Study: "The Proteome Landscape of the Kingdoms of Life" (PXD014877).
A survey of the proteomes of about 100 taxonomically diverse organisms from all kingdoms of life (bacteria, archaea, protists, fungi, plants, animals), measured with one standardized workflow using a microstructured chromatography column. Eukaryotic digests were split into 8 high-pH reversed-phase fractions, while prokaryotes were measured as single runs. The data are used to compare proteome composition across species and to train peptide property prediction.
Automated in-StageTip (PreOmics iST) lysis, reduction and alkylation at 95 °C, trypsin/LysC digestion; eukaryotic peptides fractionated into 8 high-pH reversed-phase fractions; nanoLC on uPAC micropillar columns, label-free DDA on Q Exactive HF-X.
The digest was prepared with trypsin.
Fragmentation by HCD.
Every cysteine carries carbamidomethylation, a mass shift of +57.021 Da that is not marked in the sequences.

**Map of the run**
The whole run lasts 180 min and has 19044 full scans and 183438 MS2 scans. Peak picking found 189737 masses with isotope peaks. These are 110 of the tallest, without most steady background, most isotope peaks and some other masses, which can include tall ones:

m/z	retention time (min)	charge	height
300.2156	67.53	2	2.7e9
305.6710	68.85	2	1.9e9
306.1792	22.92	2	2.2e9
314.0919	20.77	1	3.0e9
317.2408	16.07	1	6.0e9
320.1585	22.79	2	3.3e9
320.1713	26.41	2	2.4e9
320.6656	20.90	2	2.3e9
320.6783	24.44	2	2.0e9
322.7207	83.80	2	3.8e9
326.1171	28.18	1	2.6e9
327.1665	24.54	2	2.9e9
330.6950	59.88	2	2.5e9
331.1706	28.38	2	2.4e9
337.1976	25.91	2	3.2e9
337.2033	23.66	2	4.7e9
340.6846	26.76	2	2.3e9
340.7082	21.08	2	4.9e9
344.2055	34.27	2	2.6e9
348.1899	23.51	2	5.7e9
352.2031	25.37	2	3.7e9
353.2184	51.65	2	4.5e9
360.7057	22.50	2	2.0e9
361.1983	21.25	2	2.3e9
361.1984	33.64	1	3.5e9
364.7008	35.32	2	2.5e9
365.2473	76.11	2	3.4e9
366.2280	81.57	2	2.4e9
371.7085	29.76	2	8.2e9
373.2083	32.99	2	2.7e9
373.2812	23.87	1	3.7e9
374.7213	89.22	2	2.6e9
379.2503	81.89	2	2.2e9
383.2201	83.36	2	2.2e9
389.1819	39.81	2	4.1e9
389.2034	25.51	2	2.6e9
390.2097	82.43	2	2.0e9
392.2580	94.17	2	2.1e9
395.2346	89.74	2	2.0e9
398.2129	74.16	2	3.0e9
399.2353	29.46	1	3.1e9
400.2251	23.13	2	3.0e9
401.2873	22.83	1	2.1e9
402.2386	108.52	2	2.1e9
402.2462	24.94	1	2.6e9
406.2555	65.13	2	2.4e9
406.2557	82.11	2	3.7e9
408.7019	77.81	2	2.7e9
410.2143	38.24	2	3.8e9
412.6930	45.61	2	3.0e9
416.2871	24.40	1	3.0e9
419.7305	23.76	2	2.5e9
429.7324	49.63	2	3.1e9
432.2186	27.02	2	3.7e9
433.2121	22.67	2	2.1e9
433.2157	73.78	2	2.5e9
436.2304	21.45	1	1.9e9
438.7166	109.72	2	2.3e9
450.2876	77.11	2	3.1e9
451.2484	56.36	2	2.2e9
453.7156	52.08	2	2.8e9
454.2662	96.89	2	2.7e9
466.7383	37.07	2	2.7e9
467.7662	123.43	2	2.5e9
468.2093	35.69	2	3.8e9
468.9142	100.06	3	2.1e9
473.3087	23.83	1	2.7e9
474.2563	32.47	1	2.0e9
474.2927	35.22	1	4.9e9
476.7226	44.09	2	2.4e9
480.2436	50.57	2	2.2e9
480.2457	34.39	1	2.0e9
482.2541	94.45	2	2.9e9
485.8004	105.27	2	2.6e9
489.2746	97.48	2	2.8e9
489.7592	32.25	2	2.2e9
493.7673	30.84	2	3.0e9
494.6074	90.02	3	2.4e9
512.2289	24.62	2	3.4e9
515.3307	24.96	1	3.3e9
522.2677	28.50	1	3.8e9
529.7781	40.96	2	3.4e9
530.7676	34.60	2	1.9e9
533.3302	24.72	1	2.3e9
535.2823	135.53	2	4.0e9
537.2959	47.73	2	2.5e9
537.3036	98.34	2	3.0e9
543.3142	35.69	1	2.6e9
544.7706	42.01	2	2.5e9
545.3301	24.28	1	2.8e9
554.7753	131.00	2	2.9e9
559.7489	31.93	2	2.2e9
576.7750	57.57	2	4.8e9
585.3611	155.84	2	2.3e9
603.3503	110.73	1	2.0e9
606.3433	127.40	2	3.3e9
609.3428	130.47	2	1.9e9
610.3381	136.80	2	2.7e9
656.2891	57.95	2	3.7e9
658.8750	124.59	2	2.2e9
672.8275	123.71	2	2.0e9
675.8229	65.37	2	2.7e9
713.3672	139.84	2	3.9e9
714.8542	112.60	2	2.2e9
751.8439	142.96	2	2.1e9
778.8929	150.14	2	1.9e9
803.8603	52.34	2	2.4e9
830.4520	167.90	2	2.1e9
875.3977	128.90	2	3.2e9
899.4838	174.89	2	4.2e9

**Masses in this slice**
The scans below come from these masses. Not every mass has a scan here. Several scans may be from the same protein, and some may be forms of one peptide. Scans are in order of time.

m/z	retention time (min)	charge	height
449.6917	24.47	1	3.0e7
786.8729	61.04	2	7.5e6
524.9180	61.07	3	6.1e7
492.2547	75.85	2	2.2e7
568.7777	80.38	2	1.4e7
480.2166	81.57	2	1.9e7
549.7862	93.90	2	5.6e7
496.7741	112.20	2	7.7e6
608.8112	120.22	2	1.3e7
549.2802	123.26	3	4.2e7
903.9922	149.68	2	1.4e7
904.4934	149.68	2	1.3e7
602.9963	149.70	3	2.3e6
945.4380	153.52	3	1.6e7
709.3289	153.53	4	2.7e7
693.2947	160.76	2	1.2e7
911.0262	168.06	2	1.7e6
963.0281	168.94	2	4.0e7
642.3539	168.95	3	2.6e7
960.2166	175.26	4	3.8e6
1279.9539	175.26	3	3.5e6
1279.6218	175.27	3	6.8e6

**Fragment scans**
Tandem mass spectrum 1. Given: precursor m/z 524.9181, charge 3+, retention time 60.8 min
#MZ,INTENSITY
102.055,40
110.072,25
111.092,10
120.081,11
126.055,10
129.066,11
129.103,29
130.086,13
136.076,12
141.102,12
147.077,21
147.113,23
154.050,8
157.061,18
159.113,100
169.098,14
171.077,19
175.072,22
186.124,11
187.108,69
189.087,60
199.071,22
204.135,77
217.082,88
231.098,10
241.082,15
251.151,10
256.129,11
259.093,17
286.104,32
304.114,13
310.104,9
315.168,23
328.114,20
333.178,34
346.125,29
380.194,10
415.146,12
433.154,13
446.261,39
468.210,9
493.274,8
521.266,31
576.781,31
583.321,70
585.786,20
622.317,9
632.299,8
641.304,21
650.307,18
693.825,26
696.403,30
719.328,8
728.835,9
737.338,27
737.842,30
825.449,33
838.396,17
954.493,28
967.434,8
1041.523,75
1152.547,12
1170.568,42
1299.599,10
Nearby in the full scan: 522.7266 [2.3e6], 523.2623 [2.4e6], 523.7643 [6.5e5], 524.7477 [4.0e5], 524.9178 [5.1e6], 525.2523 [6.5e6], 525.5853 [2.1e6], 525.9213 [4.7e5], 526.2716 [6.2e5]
Peak annotations:
a2	159.113
internal SE	217.082
y2	204.135
y9	1041.523
y5	583.321
b2	187.108
internal SE-CO	189.087
y10	1170.568
imm(E)	102.055
y4	446.261
y3	333.178
y7	825.449
internal SSE-H2O	286.104
y9++	521.266
y10-H2O++	576.781
y6	696.403
y13++ isotope	737.842
y1-H2O	129.103
internal SEE	346.125
y8	954.493
y13++	737.338
y12++	693.825
imm(H)	110.072
y3-H2O	315.168
y1	147.113
internal SE-H2O	199.071
internal SS	175.072
y11-H2O++	641.304
internal SS-CO	147.077
y10++	585.786
internal SEE-H2O	328.114
y11++	650.307
internal SS-H2O	157.061
internal EE	259.093
internal EE-H2O	241.082
b2-H2O	169.098
y1-NH3	130.086
internal SSE	304.114
internal SSEE	433.154
y10-H2O	1152.547
y2-H2O	186.124
b3-H2O	256.129
internal EIH	380.194
internal IH	251.151
internal EE-CO	231.098
y11	1299.599
Putative peptide: VSSEESEEIHLEGK
Confidence: 99%
From: Amyloid beta like protein 2 (APLP2, F1P0A7)

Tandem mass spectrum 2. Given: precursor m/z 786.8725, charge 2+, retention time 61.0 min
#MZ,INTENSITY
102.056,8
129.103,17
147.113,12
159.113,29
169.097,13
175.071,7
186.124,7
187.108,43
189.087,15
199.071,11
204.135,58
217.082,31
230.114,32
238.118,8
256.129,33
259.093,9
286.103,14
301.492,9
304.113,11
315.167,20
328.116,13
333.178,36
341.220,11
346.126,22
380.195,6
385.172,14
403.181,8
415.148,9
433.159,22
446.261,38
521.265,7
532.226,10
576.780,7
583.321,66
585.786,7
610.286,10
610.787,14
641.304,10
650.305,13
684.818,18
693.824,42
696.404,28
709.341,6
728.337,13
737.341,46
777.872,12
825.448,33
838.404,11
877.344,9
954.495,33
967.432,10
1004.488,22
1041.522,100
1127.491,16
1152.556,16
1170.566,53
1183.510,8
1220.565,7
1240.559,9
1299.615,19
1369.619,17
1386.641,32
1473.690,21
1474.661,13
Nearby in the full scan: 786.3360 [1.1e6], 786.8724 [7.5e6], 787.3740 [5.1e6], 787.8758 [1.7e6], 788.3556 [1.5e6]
Same neutral mass as scan 1, in a different charge state and at about the same time. Shared peaks include scan 1's y9, y9++, y10, y10++, y11, y11++, y12++ and y13++.
Peak annotations:
y9	1041.522
y5	583.321
y2	204.135
y10	1170.566
y13++	737.341
b2	187.108
y12++	693.824
y4	446.261
y3	333.178
y8	954.495
b3-H2O	256.129
y7	825.448
y12	1386.641
internal SE	217.082
a2	159.113
y6	696.404
internal SEE	346.126
internal SSEE	433.159
y3-H2O	315.167
y11	1299.615
y12-H2O++	684.818
y1-H2O	129.103
b12	1369.619
b10	1127.491
y10-H2O	1152.556
internal SE-CO	189.087
internal SSE-H2O	286.103
b4-H2O	385.172
y13-H2O++	728.337
internal SEE-H2O	328.116
b2-H2O	169.097
y11++	650.305
p-H2O++	777.872
y1	147.113
internal SE-H2O	199.071
internal SSE	304.113
b5	532.226
y11-H2O++	641.304
b8	877.344
internal EE	259.093
b4	403.181
imm(E)	102.056
y10-H2O++	576.780
y10++	585.786
y2-H2O	186.124
y9++	521.265
internal SS	175.071
internal EIH	380.195
Putative peptide: VSSEESEEIHLEGK
Confidence: 99%
From: Amyloid beta like protein 2 (APLP2, F1P0A7)

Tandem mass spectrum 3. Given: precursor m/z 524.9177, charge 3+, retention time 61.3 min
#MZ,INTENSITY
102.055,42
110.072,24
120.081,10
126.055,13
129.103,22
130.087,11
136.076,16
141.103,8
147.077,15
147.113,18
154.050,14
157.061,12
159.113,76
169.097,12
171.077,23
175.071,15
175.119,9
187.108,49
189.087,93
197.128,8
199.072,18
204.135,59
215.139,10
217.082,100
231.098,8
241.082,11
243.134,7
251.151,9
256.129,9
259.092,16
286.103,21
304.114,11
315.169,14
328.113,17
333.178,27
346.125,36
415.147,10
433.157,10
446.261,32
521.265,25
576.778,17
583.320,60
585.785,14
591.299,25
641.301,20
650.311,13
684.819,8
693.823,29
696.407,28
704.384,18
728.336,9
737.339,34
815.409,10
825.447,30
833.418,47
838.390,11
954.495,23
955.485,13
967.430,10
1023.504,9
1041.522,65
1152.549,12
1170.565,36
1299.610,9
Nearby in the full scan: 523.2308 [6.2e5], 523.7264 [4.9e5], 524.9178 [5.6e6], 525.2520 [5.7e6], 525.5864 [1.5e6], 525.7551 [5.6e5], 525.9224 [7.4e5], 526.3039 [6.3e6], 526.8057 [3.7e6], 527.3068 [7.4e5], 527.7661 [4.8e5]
The same neutral mass as scan 2, at another charge and at about the same time. The peaks in common include that scan's y9, y9++, y10, y10++, y11, y11++, y12++ and y13++.
Peak annotations:
internal SE	217.082
internal SE-CO	189.087
a2	159.113
y9	1041.522
y5	583.320
y2	204.135
b2	187.108
imm(E)	102.055
y10	1170.565
internal SEE	346.125
y13++	737.339
y4	446.261
y7	825.447
y12++	693.823
y6	696.407
y3	333.178
y9++	521.265
imm(H)	110.072
y8	954.495
y1-H2O	129.103
internal SSE-H2O	286.103
y11-H2O++	641.301
y1	147.113
internal SE-H2O	199.072
internal SEE-H2O	328.113
y10-H2O++	576.778
internal EE	259.092
internal SS-CO	147.077
internal SS	175.071
y3-H2O	315.169
y10++	585.785
y11++	650.311
internal SS-H2O	157.061
b2-H2O	169.097
y10-H2O	1152.549
internal EE-H2O	241.082
y1-NH3	130.087
internal SSE	304.114
internal EI-CO	215.139
internal SSEE	433.157
b3-H2O	256.129
internal IH	251.151
y9-H2O	1023.504
y11	1299.610
y13-H2O++	728.336
internal EE-CO	231.098
y12-H2O++	684.819
internal EI	243.134
Putative peptide: VSSEESEEIHLEGK
Confidence: 99%
From: Amyloid beta like protein 2 (APLP2, F1P0A7)

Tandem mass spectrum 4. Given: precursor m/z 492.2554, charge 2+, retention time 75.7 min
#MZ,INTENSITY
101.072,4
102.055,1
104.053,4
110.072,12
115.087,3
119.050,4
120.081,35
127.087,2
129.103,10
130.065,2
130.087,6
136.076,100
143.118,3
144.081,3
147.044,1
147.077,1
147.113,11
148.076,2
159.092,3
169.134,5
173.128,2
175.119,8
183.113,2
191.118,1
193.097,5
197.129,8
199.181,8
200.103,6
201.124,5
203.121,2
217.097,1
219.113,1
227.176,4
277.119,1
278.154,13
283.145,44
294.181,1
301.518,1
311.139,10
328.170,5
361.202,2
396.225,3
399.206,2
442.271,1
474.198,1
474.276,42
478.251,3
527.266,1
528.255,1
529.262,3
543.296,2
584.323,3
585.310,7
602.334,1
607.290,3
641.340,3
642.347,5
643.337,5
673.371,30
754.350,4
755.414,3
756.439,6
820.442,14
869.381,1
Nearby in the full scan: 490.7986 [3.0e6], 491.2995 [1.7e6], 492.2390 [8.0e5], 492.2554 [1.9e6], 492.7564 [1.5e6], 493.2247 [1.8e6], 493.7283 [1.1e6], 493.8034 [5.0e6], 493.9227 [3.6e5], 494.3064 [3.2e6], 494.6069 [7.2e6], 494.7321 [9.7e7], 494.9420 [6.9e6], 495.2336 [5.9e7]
Peak annotations:
imm(Y)	136.076
a2	283.145
y4	474.276
imm(F)	120.081
y6	673.371
y7	820.442
y2	278.154
y1	147.113
y1-H2O	129.103
b2	311.139
internal PV	197.129
y5-NH3	585.310
internal AQ	200.103
y1-NH3	130.087
internal PVM	328.170
internal PV-CO	169.134
imm(M)	104.053
imm(Q)	101.072
b5	607.290
internal AQPV	396.225
y5	602.334
internal FA-CO	191.118
internal FA	219.113
Putative peptide: YFAQPVMK
Confidence: 99%
From: Regulatory associated protein of MTOR complex 1 (RPTOR, A0A8V1AP32)

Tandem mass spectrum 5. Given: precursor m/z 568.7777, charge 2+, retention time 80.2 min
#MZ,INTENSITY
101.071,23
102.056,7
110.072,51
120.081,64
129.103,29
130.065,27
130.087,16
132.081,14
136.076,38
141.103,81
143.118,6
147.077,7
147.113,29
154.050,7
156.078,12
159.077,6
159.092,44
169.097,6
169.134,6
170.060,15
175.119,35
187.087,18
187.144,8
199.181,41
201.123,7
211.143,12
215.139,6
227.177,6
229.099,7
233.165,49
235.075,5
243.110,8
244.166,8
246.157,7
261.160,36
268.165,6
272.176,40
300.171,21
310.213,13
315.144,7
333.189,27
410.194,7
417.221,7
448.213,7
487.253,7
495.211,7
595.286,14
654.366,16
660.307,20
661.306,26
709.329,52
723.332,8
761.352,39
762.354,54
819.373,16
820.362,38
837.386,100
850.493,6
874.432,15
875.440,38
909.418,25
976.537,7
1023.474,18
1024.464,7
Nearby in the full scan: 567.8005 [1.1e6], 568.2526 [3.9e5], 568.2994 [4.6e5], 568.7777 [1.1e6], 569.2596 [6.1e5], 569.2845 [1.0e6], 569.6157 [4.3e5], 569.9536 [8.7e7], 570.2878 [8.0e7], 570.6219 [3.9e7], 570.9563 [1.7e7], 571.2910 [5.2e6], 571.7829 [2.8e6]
Peak annotations:
y7	837.386
imm(F)	120.081
y6	709.329
imm(W)	159.092
a2	272.176
y7-NH3	820.362
y1	175.119
y3	333.189
imm(Q)	101.071
b2	300.171
y8	1023.474
y7-H2O	819.373
y5	595.286
y2	246.157
y7-H2O++	410.194
y4	448.213
Putative peptide: IWQNFDSAR
Confidence: 99%
From: Regulatory associated protein of MTOR complex 1 (RPTOR, A0A8V1AP32)

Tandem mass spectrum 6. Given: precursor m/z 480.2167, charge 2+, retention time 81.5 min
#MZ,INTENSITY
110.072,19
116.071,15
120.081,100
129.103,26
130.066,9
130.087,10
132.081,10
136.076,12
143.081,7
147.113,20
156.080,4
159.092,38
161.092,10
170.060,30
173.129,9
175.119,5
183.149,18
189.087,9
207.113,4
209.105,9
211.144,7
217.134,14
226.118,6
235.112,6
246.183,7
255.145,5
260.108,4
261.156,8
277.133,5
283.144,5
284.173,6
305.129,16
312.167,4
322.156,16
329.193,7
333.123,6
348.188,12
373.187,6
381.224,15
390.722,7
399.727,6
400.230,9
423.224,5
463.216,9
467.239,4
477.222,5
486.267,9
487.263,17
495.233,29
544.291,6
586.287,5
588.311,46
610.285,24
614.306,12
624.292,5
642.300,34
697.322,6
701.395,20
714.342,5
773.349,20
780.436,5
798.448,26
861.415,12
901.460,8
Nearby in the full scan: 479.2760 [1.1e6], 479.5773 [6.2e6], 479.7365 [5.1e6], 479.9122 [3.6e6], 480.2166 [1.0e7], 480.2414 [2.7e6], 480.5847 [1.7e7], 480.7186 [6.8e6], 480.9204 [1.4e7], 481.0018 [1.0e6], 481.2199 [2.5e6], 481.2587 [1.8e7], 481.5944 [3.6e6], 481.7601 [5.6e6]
Peak annotations:
imm(F)	120.081
imm(W)	159.092
y1-H2O	129.103
y5	610.285
y6	773.349
y1	147.113
a2	322.156
y3	348.188
imm(Y)	136.076
y1-NH3	130.087
y4	463.216
y2	261.156
Putative peptide: WYFDSNK
Confidence: 99%
From: Amyloid beta like protein 2 (APLP2, F1P0A7)

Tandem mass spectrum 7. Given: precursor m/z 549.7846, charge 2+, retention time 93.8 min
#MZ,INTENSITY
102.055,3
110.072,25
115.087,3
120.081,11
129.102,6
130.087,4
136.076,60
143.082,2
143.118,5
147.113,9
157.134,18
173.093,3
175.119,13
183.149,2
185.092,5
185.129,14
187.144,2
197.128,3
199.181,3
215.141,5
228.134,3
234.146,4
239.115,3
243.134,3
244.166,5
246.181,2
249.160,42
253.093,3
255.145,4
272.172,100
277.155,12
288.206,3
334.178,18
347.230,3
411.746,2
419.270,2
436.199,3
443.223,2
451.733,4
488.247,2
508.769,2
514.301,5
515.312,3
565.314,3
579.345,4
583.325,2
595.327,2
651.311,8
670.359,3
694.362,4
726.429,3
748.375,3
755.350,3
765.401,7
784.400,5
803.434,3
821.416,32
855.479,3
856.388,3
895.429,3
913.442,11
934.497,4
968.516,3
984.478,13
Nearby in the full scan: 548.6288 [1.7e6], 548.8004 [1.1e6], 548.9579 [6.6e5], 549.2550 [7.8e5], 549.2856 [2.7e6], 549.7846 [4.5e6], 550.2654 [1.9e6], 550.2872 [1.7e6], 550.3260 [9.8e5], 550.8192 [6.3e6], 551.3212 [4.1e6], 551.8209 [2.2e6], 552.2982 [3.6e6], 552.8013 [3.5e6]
Peak annotations:
y2	272.172
imm(Y)	136.076
a2	249.160
y7	821.416
b3	334.178
y1	175.119
b2	277.155
y5	651.311
y2-NH3	255.145
y8	934.497
y4	488.247
Putative peptide: YLGLYTDPR selected as M+1
Confidence: 99%
From: Solute carrier family 25 member 12 (SLC25A12, A0A8V0ZJE8)

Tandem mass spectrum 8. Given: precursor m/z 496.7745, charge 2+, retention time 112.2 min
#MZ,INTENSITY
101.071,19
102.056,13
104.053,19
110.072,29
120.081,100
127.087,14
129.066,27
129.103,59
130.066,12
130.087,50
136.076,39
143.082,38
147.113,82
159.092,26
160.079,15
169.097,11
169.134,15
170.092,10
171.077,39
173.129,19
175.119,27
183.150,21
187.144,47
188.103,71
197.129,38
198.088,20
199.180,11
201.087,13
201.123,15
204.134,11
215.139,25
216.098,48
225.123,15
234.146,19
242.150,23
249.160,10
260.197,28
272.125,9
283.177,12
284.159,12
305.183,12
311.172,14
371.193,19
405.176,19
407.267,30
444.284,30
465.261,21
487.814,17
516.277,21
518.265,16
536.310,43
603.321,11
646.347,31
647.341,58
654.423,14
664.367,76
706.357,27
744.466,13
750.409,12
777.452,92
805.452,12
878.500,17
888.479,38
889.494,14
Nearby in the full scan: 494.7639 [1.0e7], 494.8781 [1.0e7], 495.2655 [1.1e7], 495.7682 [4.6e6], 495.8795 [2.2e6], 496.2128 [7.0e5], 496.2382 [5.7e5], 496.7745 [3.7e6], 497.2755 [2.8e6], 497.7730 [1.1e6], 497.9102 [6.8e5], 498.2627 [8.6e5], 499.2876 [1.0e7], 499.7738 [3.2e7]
Peak annotations:
imm(F)	120.081
y6	777.452
y1	147.113
y5	664.367
a2	188.103
y1-H2O	129.103
y5-NH3	647.341
y1-NH3	130.087
b2	216.098
internal TL-CO	187.144
y4	536.310
internal TL-H2O	197.129
y3	407.267
y2	260.197
internal TL	215.139
internal LQ	242.150
b2-H2O	198.088
imm(Q)	101.071
internal LQE	371.193
internal QEF	405.176
y7	878.500
internal LQEF	518.265
b3-H2O	311.172
imm(E)	102.056
Putative peptide: NTLQEFLK
Confidence: 99%
From: SH3 domain-binding glutamic acid-rich-like protein 3 (SH3BGRL3, A0A8V0YLT6)

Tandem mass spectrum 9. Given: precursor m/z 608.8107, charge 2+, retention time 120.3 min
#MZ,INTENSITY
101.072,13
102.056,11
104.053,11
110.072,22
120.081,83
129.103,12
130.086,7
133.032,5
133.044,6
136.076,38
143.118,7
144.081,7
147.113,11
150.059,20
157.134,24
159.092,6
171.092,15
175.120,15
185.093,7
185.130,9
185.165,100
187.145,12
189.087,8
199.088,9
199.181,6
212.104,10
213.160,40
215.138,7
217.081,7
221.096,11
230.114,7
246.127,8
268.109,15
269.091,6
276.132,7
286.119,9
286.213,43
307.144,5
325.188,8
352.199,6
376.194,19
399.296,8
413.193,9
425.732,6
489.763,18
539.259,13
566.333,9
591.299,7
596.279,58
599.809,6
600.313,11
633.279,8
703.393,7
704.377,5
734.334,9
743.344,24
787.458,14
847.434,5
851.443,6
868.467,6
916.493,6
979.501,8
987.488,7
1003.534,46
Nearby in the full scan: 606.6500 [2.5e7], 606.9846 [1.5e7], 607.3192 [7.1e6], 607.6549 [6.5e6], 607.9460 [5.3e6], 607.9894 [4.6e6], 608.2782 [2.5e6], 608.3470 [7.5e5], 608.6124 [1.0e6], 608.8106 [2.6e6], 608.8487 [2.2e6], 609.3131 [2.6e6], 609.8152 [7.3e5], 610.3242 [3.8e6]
Peak annotations:
imm(F)	120.081
imm(H)	110.072
y1	150.059
b8-H2O++	489.763
a1	101.072
imm(M)	104.053
y2	221.096
b2-H2O	212.104
internal QHF	413.193
b5-H2O	566.333
y5	633.279
b8-NH3	979.501
b3-H2O	325.188
b6-H2O	703.393
b2	230.114
b7-NH3	851.443
b6-H2O++	352.199
b7-H2O++	425.732
b7	868.467
p-H2O++	599.809
b6-NH3	704.377
Putative peptide: QTLIQHFQAM
Confidence: 99%
From: Amyloid beta like protein 2 (APLP2, F1P0A7)

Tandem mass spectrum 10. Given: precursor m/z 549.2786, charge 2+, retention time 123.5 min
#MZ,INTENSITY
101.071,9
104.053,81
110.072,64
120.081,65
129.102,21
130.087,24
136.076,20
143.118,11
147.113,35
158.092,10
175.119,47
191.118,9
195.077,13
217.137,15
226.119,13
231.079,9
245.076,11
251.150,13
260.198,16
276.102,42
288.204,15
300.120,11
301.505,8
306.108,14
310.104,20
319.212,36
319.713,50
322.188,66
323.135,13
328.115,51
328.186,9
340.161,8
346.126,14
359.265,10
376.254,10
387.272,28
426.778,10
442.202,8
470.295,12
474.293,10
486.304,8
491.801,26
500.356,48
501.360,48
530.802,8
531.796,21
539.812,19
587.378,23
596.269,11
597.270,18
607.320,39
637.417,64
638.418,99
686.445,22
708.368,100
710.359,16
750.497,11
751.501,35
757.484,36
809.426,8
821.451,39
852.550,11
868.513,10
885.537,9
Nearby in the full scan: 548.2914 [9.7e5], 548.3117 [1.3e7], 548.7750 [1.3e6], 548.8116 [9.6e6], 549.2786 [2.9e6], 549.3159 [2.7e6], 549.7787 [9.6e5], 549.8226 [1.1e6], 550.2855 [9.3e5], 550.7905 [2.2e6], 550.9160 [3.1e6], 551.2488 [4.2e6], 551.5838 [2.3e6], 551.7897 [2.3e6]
Peak annotations:
y6	708.368
imm(M)	104.053
y2	322.188
imm(F)	120.081
y1	175.119
b3	276.102
y7	821.451
y5	607.320
y1-NH3	158.092
Putative peptide: SGMITGLDFR selected as M+1
Confidence: 99%
From: Solute carrier family 25 member 12 (SLC25A12, A0A8V0ZJE8)

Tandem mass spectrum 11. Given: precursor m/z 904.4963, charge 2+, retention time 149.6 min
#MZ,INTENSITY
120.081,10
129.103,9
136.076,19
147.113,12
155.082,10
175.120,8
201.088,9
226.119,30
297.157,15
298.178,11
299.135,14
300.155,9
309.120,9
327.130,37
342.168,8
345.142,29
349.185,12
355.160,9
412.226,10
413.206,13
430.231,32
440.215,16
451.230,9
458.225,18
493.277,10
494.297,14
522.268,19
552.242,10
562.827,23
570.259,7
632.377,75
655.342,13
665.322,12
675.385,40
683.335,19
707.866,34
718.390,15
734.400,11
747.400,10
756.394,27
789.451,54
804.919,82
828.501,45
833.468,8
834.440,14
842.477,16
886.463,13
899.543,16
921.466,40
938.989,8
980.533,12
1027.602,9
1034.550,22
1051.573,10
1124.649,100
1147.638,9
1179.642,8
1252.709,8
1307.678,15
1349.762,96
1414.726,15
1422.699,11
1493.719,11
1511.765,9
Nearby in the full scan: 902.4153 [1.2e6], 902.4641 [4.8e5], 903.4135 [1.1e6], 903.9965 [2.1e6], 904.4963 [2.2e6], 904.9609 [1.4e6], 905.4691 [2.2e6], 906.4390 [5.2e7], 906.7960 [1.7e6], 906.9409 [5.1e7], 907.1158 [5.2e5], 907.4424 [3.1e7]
Peak annotations:
y12	1124.649
y15	1349.762
y6	632.377
y8	828.501
y15++	675.385
b4-H2O	327.130
a5	430.231
internal PGA	226.119
b4	345.142
y12++	562.827
b8	683.335
b5	458.225
y9	899.543
b5-H2O	440.215
internal APGA	297.157
a8	655.342
y1	147.113
b8-H2O	665.322
internal PG	155.082
imm(F)	120.081
internal PGAAPV	493.277
y1-H2O	129.103
internal PGAPGA	451.230
y11	1027.602
y14	1252.709
Putative peptide: EGSALPGAPGAAPVPGFLAK selected as M+1
Confidence: 90%
From: Heat shock factor protein 3 (HSF3, P38531)

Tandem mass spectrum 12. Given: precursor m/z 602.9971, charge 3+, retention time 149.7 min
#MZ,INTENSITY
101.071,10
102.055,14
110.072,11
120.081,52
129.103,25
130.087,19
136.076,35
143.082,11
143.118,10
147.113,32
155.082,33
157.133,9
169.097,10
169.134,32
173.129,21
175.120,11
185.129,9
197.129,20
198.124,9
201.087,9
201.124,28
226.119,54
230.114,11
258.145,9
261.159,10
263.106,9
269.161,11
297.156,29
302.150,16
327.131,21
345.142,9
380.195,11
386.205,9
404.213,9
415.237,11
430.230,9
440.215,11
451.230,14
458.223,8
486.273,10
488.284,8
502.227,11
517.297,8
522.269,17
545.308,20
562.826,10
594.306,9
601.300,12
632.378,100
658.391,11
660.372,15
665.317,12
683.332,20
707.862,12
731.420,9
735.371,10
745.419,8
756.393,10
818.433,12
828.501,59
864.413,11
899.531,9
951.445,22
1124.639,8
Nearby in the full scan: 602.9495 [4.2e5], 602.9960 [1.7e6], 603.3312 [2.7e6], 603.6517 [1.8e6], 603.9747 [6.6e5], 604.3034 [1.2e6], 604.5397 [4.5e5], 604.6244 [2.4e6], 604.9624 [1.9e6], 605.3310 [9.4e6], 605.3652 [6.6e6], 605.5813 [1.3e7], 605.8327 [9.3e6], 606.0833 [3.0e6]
Peak annotations:
y6	632.378
y8	828.501
internal PGA	226.119
imm(F)	120.081
y1	147.113
internal APGA	297.156
y2-NH3	201.124
y1-H2O	129.103
b4-H2O	327.131
b8	683.332
y1-NH3	130.087
internal PGF	302.150
a1	102.055
internal PGAPGA	451.230
b8-H2O	665.317
b5-H2O	440.215
internal PGFLA	486.273
y12++	562.826
y9	899.531
a5	430.230
b4	345.142
y12	1124.639
b5	458.223
Putative peptide: EGSALPGAPGAAPVPGFLAK
Confidence: 90%
From: Heat shock factor protein 3 (HSF3, P38531)

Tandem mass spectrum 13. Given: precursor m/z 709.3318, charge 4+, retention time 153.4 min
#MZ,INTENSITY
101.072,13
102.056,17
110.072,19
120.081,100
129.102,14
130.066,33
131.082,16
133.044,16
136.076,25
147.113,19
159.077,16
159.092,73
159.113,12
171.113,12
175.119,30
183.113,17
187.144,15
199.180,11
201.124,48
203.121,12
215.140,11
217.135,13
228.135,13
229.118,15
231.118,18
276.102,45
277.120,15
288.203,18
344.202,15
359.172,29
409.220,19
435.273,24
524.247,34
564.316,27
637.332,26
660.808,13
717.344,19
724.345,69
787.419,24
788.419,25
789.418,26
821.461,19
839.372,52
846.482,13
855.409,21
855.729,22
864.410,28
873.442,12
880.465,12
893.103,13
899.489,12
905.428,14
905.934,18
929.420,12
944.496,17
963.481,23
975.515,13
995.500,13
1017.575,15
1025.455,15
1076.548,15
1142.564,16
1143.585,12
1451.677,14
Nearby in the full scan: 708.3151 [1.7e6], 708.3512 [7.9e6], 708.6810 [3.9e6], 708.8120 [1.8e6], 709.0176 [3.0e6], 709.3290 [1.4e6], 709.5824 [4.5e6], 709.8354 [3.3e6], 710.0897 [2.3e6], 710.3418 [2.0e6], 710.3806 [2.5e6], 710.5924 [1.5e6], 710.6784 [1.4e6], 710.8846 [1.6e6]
Peak annotations:
imm(F)	120.081
imm(W)	159.092
y5	724.345
y6	839.372
a2	201.124
y1	175.119
internal PFN	359.172
y4	564.316
y3	435.273
b12-H2O++	717.344
imm(H)	110.072
y2	288.203
b15++ isotope	905.934
a1	102.056
imm(C(cam))	133.044
y7	1025.455
b2	229.118
internal FE	277.120
b12	1451.677
b15++	905.428
imm(Q)	101.072
b11-H2O++	660.808
Putative peptide: EVFEQTTTHHQIPFNWDCEFIR
Confidence: 90%
From: Solute carrier family 25 member 12 (SLC25A12, A0A8V0ZJE8)

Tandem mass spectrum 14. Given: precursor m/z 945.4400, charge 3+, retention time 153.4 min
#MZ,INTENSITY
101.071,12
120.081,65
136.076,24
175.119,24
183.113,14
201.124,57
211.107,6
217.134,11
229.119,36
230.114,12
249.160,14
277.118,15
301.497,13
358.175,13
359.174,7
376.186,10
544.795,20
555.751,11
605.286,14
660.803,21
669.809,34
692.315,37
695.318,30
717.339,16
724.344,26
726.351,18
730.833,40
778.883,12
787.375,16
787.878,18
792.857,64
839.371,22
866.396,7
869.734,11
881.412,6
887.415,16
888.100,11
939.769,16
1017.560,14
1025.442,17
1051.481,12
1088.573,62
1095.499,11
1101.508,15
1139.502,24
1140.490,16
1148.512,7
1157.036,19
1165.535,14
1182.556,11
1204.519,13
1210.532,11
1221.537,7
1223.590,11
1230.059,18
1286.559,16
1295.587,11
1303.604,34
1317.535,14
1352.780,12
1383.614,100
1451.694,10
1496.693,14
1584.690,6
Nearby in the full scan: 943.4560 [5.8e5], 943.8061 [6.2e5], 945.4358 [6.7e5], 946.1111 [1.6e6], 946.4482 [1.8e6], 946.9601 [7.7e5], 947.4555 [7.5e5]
Same neutral mass as scan 13, at another charge and at about the same time. Shared peaks include scan 13's b2, b12, y1, y5, y6 and y7.
Peak annotations:
y10	1383.614
imm(F)	120.081
a2	201.124
y10++	692.315
b2	229.119
y20++	1303.604
b11++	669.809
y5	724.344
y1	175.119
y8	1139.502
y6	839.371
b11-H2O++	660.803
y18-NH3++	1157.036
y19++	1230.059
b12++	726.351
y7	1025.442
y9	1286.559
p-NH3+++	939.769
b12-H2O++	717.339
y17++	1101.508
internal FE	277.118
y18++	1165.535
y11	1496.693
b3-H2O	358.175
imm(Q)	101.071
internal QT	230.114
a10	1182.556
b10	1210.532
b3	376.186
b12	1451.694
internal PFN	359.174
y19-NH3++	1221.537
y13++	881.412
b2-H2O	211.107
Putative peptide: EVFEQTTTHHQIPFNWDCEFIR
Confidence: 99%
From: Solute carrier family 25 member 12 (SLC25A12, A0A8V0ZJE8)

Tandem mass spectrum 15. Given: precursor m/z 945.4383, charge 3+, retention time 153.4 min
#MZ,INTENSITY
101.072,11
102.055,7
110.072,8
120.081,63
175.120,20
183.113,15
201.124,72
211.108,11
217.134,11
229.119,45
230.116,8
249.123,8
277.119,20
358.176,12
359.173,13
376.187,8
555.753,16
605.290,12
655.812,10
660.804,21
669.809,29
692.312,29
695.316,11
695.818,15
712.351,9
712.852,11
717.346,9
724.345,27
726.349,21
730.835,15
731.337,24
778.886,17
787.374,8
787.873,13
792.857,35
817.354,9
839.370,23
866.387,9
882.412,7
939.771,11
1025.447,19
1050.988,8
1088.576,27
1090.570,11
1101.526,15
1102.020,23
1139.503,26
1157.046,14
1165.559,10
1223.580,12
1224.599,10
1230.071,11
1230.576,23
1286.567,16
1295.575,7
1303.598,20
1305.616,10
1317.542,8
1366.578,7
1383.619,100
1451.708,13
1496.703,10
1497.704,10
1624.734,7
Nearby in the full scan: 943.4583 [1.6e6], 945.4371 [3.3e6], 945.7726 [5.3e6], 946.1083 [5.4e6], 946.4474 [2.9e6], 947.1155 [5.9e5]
Same neutral mass as scan 13, at another charge and at about the same time. Shared peaks include scan 13's b2, b12, y1, y5, y6 and y7.
Peak annotations:
y10	1383.619
a2	201.124
imm(F)	120.081
b2	229.119
y10++	692.312
b11++	669.809
y5	724.345
y8	1139.503
y19++ isotope	1230.576
y17++ isotope	1102.020
y6	839.370
b11-H2O++	660.804
b12++	726.349
internal FE	277.119
y20++	1303.598
y1	175.120
y7	1025.447
y9	1286.567
y17++	1101.526
y18-NH3++	1157.046
b12	1451.708
internal PFN	359.173
b3-H2O	358.176
p-NH3+++	939.771
y19++	1230.071
imm(Q)	101.072
b2-H2O	211.108
y11 isotope	1497.704
y11	1496.703
y18++	1165.559
b12-H2O++	717.346
internal QT	230.116
imm(H)	110.072
b3	376.187
internal FE-CO	249.123
y16++	1050.988
y10-NH3	1366.578
a1	102.055
Putative peptide: EVFEQTTTHHQIPFNWDCEFIR
Confidence: 99%
From: Solute carrier family 25 member 12 (SLC25A12, A0A8V0ZJE8)

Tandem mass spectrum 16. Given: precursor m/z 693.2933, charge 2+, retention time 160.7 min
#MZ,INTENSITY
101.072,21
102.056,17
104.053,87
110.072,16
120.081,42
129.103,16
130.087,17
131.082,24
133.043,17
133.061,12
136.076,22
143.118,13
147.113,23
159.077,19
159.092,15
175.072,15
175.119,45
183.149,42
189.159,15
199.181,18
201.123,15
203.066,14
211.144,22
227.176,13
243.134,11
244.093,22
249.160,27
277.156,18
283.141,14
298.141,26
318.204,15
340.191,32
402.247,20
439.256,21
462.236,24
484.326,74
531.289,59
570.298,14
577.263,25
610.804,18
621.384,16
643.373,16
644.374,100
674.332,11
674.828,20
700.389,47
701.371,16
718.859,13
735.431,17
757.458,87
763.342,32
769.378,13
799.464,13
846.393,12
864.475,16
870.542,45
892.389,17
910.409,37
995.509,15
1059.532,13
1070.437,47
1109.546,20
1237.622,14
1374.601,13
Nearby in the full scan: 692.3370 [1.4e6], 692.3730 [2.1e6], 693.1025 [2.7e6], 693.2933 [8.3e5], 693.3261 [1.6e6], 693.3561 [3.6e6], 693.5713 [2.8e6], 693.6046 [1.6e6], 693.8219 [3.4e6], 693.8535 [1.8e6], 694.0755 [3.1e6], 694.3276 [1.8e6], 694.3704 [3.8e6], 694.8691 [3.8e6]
Peak annotations:
y7	1070.437
imm(F)	120.081
y6	910.409
y5	763.342
b3-H2O	298.141
y4	577.263
y3	462.236
y1	147.113
imm(E)	102.056
imm(C(cam))	133.043
y1-NH3	130.087
y1-H2O	129.103
a2	175.072
imm(W)	159.092
b2	203.066
Putative peptide: DSICFWDWEK
Confidence: 99%
From: Regulatory associated protein of MTOR complex 1 (RPTOR, A0A8V1AP32)
Probable second peptide in the scan: SAMPIEVMMNETAQQNMENHPVIR (4+), giving b2 159.077, y1 175.119, y4 484.326, y5 621.384, y6 735.431, y7 864.475, y8 995.509, y9 1109.546

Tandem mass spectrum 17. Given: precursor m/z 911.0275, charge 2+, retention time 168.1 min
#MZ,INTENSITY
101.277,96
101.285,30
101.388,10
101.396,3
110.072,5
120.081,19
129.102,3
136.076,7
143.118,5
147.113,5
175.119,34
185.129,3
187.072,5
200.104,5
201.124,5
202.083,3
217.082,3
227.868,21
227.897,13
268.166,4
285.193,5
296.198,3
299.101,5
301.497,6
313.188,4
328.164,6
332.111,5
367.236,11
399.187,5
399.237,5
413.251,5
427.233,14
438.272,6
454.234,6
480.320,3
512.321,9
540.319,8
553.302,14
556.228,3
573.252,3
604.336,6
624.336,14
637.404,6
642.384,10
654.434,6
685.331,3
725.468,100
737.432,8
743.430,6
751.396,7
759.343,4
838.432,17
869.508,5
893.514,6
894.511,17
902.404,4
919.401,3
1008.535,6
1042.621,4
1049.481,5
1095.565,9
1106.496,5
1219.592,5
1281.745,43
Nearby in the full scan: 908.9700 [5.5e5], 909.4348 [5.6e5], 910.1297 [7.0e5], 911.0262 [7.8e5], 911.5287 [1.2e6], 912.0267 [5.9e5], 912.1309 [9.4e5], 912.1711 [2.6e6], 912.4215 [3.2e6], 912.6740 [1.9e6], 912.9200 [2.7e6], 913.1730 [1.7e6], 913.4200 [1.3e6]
Peak annotations:
y13	1281.745
y6	642.384
a7	512.321
b7	540.319
y7	743.430
a4	285.193
b3	200.104
y1	147.113
b4	313.188
y10	1042.621
y1-H2O	129.102
Putative peptide: AGAIAGVPAASLVTPADVIK
Confidence: 60%
Other contenders: AGALAGVPAASLVTPADVIK (confidence 20%)
From: Solute carrier family 25 member 12 (SLC25A12, A0A8V0ZJE8) (or a close relative), if the peptide is right

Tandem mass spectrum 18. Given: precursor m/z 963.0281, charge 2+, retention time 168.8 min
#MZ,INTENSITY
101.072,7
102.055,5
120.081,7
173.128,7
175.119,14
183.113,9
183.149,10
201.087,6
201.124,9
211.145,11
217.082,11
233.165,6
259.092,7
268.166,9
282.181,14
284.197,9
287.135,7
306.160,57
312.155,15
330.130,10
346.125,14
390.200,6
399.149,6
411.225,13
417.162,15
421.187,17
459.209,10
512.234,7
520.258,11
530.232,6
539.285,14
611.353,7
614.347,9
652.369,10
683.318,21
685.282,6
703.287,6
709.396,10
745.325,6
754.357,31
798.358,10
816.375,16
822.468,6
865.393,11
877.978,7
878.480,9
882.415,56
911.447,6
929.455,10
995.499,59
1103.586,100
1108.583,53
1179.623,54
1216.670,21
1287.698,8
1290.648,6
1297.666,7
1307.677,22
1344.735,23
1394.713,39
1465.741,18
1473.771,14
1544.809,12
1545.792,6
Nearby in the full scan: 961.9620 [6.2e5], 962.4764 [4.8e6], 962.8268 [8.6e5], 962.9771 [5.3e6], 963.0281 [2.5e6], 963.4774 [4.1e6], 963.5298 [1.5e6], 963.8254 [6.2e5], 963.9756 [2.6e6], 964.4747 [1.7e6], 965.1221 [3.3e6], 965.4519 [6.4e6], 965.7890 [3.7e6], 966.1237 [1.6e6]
Peak annotations:
y9	1103.586
y12	1344.735
y10	1216.670
y13	1473.771
internal APL	282.181
internal PLAEGA	539.285
y1	175.119
internal PLAE	411.225
y14	1544.809
b8	709.396
y16++ isotope	878.480
b3	268.166
y11	1287.698
y16++	877.978
imm(Q)	101.072
b9	822.468
imm(E)	102.055
Putative peptide: VAPLAEGALPYNLAELQR
Confidence: 99%
From: Solute carrier family 25 member 12 (SLC25A12, A0A8V0ZJE8)
Probable second peptide in the scan: LSEEASQALIQAYVDMR (2+), giving b2 201.124, y2 306.160, y3 421.187, b4 459.209, y4 520.258, y5 683.318, y6 754.357, b8 816.375, y7 882.415, b9 929.455, y8 995.499, y9 1108.583, y10 1179.623, y11 1307.677, y12 1394.713, y13 1465.741

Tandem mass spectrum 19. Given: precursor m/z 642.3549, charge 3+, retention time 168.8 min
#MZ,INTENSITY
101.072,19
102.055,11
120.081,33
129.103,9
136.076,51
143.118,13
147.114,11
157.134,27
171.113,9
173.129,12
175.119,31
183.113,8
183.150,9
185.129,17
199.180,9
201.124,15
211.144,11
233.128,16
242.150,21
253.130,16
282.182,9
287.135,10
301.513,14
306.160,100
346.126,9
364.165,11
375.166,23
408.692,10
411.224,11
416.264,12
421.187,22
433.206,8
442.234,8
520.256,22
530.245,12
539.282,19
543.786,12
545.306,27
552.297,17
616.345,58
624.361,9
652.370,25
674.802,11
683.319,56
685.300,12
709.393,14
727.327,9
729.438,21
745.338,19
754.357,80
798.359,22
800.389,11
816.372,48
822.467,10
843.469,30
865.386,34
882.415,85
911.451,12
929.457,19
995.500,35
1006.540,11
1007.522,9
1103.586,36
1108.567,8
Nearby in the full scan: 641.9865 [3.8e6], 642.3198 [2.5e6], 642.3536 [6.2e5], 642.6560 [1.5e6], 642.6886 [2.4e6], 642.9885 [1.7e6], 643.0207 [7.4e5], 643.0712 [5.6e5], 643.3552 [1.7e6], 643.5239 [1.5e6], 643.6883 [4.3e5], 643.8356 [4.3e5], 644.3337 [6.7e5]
Same neutral mass as scan 18, in a different charge state and at about the same time. Recurring here: scan 18's b8, b9, y1 and y9.
Peak annotations:
y5	616.345
imm(Y)	136.076
y9	1103.586
y1	175.119
y7	843.469
y4	545.306
internal PYN	375.166
y6	729.438
internal GAL	242.150
internal PLAEGA	539.282
imm(Q)	101.072
y9++	552.297
b8	709.393
a2	143.118
y9-NH3++	543.786
y3	416.264
internal PLAE	411.224
y8	1006.540
imm(E)	102.055
b9	822.467
internal APL	282.182
b2	171.113
internal AELQ	442.234
Putative peptide: VAPLAEGALPYNLAELQR
Confidence: 99%
From: Solute carrier family 25 member 12 (SLC25A12, A0A8V0ZJE8)
Probable second peptide in the scan: LSEEASQALIQAYVDMR (3+), giving b2 201.124, y2 306.160, y3 421.187, y4 520.256, b5 530.245, y5 683.319, b7 745.338, y6 754.357, b8 816.372, y7 882.415, b9 929.457, y8 995.500

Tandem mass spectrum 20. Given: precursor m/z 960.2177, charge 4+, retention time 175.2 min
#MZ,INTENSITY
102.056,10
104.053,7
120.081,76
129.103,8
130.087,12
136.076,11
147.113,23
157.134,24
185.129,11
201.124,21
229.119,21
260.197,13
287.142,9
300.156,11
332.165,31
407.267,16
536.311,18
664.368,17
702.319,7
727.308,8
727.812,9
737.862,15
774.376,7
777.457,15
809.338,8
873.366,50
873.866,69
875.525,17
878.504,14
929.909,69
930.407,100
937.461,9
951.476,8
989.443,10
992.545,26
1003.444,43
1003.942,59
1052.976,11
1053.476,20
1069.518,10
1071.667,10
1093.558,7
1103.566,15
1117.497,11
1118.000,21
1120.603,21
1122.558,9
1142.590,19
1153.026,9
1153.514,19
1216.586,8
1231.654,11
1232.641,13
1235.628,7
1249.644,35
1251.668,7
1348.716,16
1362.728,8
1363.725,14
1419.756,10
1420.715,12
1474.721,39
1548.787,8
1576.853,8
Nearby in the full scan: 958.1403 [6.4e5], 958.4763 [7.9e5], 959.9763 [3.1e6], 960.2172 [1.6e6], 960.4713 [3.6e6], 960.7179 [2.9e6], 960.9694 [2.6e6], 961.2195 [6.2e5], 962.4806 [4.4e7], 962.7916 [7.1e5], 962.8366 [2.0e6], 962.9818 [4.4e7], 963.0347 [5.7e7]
Peak annotations:
imm(F)	120.081
y10	1249.644
y8	992.545
a2	157.134
y1	147.113
y9	1120.603
b11	1142.590
y4	536.311
y5	664.368
y11	1348.716
y3	407.267
y9-NH3	1103.566
y6	777.457
y7	878.504
y2	260.197
y1-NH3	130.087
internal VEA	300.156
imm(Y)	136.076
b2	185.129
y12	1419.756
imm(E)	102.056
y1-H2O	129.103
y13	1548.787
Putative peptide: AIPPQIVNGDHYCGDYELFVEAVEQNTLQEFLK selected as M+1
Confidence: 85%
From: SH3 domain-binding glutamic acid-rich-like protein 3 (SH3BGRL3, A0A8V0YLT6)

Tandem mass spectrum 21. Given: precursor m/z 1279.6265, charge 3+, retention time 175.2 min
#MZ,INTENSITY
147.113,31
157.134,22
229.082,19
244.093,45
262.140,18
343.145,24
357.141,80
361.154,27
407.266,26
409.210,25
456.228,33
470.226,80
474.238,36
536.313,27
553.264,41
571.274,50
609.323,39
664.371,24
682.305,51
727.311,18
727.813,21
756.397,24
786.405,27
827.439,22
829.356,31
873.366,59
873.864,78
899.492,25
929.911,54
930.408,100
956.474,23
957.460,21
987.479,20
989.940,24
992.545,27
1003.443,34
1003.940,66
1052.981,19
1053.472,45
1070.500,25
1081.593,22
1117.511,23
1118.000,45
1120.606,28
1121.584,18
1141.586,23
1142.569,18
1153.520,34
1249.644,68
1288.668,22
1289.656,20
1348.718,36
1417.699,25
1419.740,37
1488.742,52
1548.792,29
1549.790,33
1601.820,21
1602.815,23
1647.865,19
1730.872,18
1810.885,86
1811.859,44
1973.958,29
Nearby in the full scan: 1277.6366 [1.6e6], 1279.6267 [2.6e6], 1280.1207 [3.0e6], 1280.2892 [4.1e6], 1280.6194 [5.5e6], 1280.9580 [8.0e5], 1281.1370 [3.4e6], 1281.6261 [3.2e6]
Against scan 8, this peptide measures about 2844.32 Da heavier. Shared peaks include scan 8's y1, y3, y4 and y5.
Peak annotations:
y10	1249.644
y12	1419.740
y11	1348.718
y13 isotope	1549.790
y1	147.113
y13	1548.792
y9	1120.606
y8	992.545
y4	536.313
y3	407.266
y5	664.371
a2	157.134
y14	1647.865
Putative peptide: AIPPQIVNGDHYCGDYELFVEAVEQNTLQEFLK
Confidence: 90%
From: SH3 domain-binding glutamic acid-rich-like protein 3 (SH3BGRL3, A0A8V0YLT6)

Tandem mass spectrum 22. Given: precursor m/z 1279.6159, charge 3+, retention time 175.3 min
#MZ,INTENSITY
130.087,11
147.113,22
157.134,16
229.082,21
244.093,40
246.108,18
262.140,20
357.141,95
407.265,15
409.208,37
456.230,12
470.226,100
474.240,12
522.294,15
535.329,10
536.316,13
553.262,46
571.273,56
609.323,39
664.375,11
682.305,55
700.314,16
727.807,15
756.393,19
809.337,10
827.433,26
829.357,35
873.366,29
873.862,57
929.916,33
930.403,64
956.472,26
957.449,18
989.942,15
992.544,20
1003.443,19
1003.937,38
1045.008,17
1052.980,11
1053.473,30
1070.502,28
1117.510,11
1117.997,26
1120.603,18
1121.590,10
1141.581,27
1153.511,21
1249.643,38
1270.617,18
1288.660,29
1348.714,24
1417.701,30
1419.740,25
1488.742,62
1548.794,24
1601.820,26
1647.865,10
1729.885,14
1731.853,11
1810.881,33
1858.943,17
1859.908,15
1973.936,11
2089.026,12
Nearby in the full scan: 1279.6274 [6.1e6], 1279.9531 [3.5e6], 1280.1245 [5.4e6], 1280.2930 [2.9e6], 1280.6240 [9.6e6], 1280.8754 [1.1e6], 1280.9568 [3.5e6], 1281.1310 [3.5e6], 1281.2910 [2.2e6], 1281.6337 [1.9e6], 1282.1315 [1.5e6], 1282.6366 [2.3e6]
Same precursor as scan 21 and at about the same time. Shared peaks include that scan's y5, y8, y9, y10, y11, y12, y13 and y14.
Peak annotations:
y10	1249.643
y12	1419.740
y11	1348.714
y13	1548.794
y1	147.113
y8	992.544
y9	1120.603
a2	157.134
y3	407.265
y5	664.375
y1-NH3	130.087
y14	1647.865
Putative peptide: AIPPQIVNGDHYCGDYELFVEAVEQNTLQEFLK
Confidence: 90%
From: SH3 domain-binding glutamic acid-rich-like protein 3 (SH3BGRL3, A0A8V0YLT6)

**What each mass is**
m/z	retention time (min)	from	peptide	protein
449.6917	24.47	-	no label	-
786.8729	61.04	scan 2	VSSEESEEIHLEGK	APLP2
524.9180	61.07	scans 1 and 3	VSSEESEEIHLEGK	APLP2
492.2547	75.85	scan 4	YFAQPVMK	RPTOR
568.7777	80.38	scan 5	IWQNFDSAR	RPTOR
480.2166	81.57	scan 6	WYFDSNK	APLP2
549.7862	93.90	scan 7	YLGLYTDPR selected as M+1	SLC25A12
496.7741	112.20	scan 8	NTLQEFLK	SH3BGRL3
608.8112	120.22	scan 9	QTLIQHFQAM	APLP2
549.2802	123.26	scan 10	SGMITGLDFR selected as M+1	SLC25A12
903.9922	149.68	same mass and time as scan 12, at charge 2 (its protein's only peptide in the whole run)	EGSALPGAPGAAPVPGFLAK	HSF3 (rests on one peptide)
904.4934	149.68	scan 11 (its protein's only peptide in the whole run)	EGSALPGAPGAAPVPGFLAK selected as M+1	HSF3 (rests on one peptide)
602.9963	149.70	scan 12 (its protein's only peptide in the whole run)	EGSALPGAPGAAPVPGFLAK	HSF3 (rests on one peptide)
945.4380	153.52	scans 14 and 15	EVFEQTTTHHQIPFNWDCEFIR	SLC25A12
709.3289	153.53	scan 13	EVFEQTTTHHQIPFNWDCEFIR	SLC25A12
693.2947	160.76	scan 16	DSICFWDWEK	RPTOR
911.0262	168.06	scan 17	AGAIAGVPAASLVTPADVIK (uncertain)	SLC25A12 (or a close relative), if the peptide is right
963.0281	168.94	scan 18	VAPLAEGALPYNLAELQR	SLC25A12
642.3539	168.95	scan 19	VAPLAEGALPYNLAELQR	SLC25A12
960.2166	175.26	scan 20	AIPPQIVNGDHYCGDYELFVEAVEQNTLQEFLK selected as M+1	SH3BGRL3
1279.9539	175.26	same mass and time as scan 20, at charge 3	AIPPQIVNGDHYCGDYELFVEAVEQNTLQEFLK selected as M+1	SH3BGRL3
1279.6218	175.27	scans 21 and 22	AIPPQIVNGDHYCGDYELFVEAVEQNTLQEFLK	SH3BGRL3

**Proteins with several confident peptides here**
- Scans 1, 2, 3, 6 and 9: 3 peptides of Amyloid beta like protein 2 (APLP2, F1P0A7). These scans cover residues 316-322, 413-422 and 573-586 of its 753 residues.
- Scans 4, 5 and 16: 3 peptides of Regulatory associated protein of MTOR complex 1 (RPTOR, A0A8V1AP32). These scans cover residues 564-572, 946-953 and 1024-1033 of its 1227 residues.
- Scans 7, 10, 13, 14, 15, 18 and 19: 4 peptides of Solute carrier family 25 member 12 (SLC25A12, A0A8V0ZJE8). These scans cover residues 44-52, 114-135, 175-184 and 293-310 of its 629 residues. Scan 17 may belong here too.
- Scans 8, 20, 21 and 22: 2 peptides of SH3 domain-binding glutamic acid-rich-like protein 3 (SH3BGRL3, A0A8V0YLT6). These scans cover residues 77-109 of its 111 residues.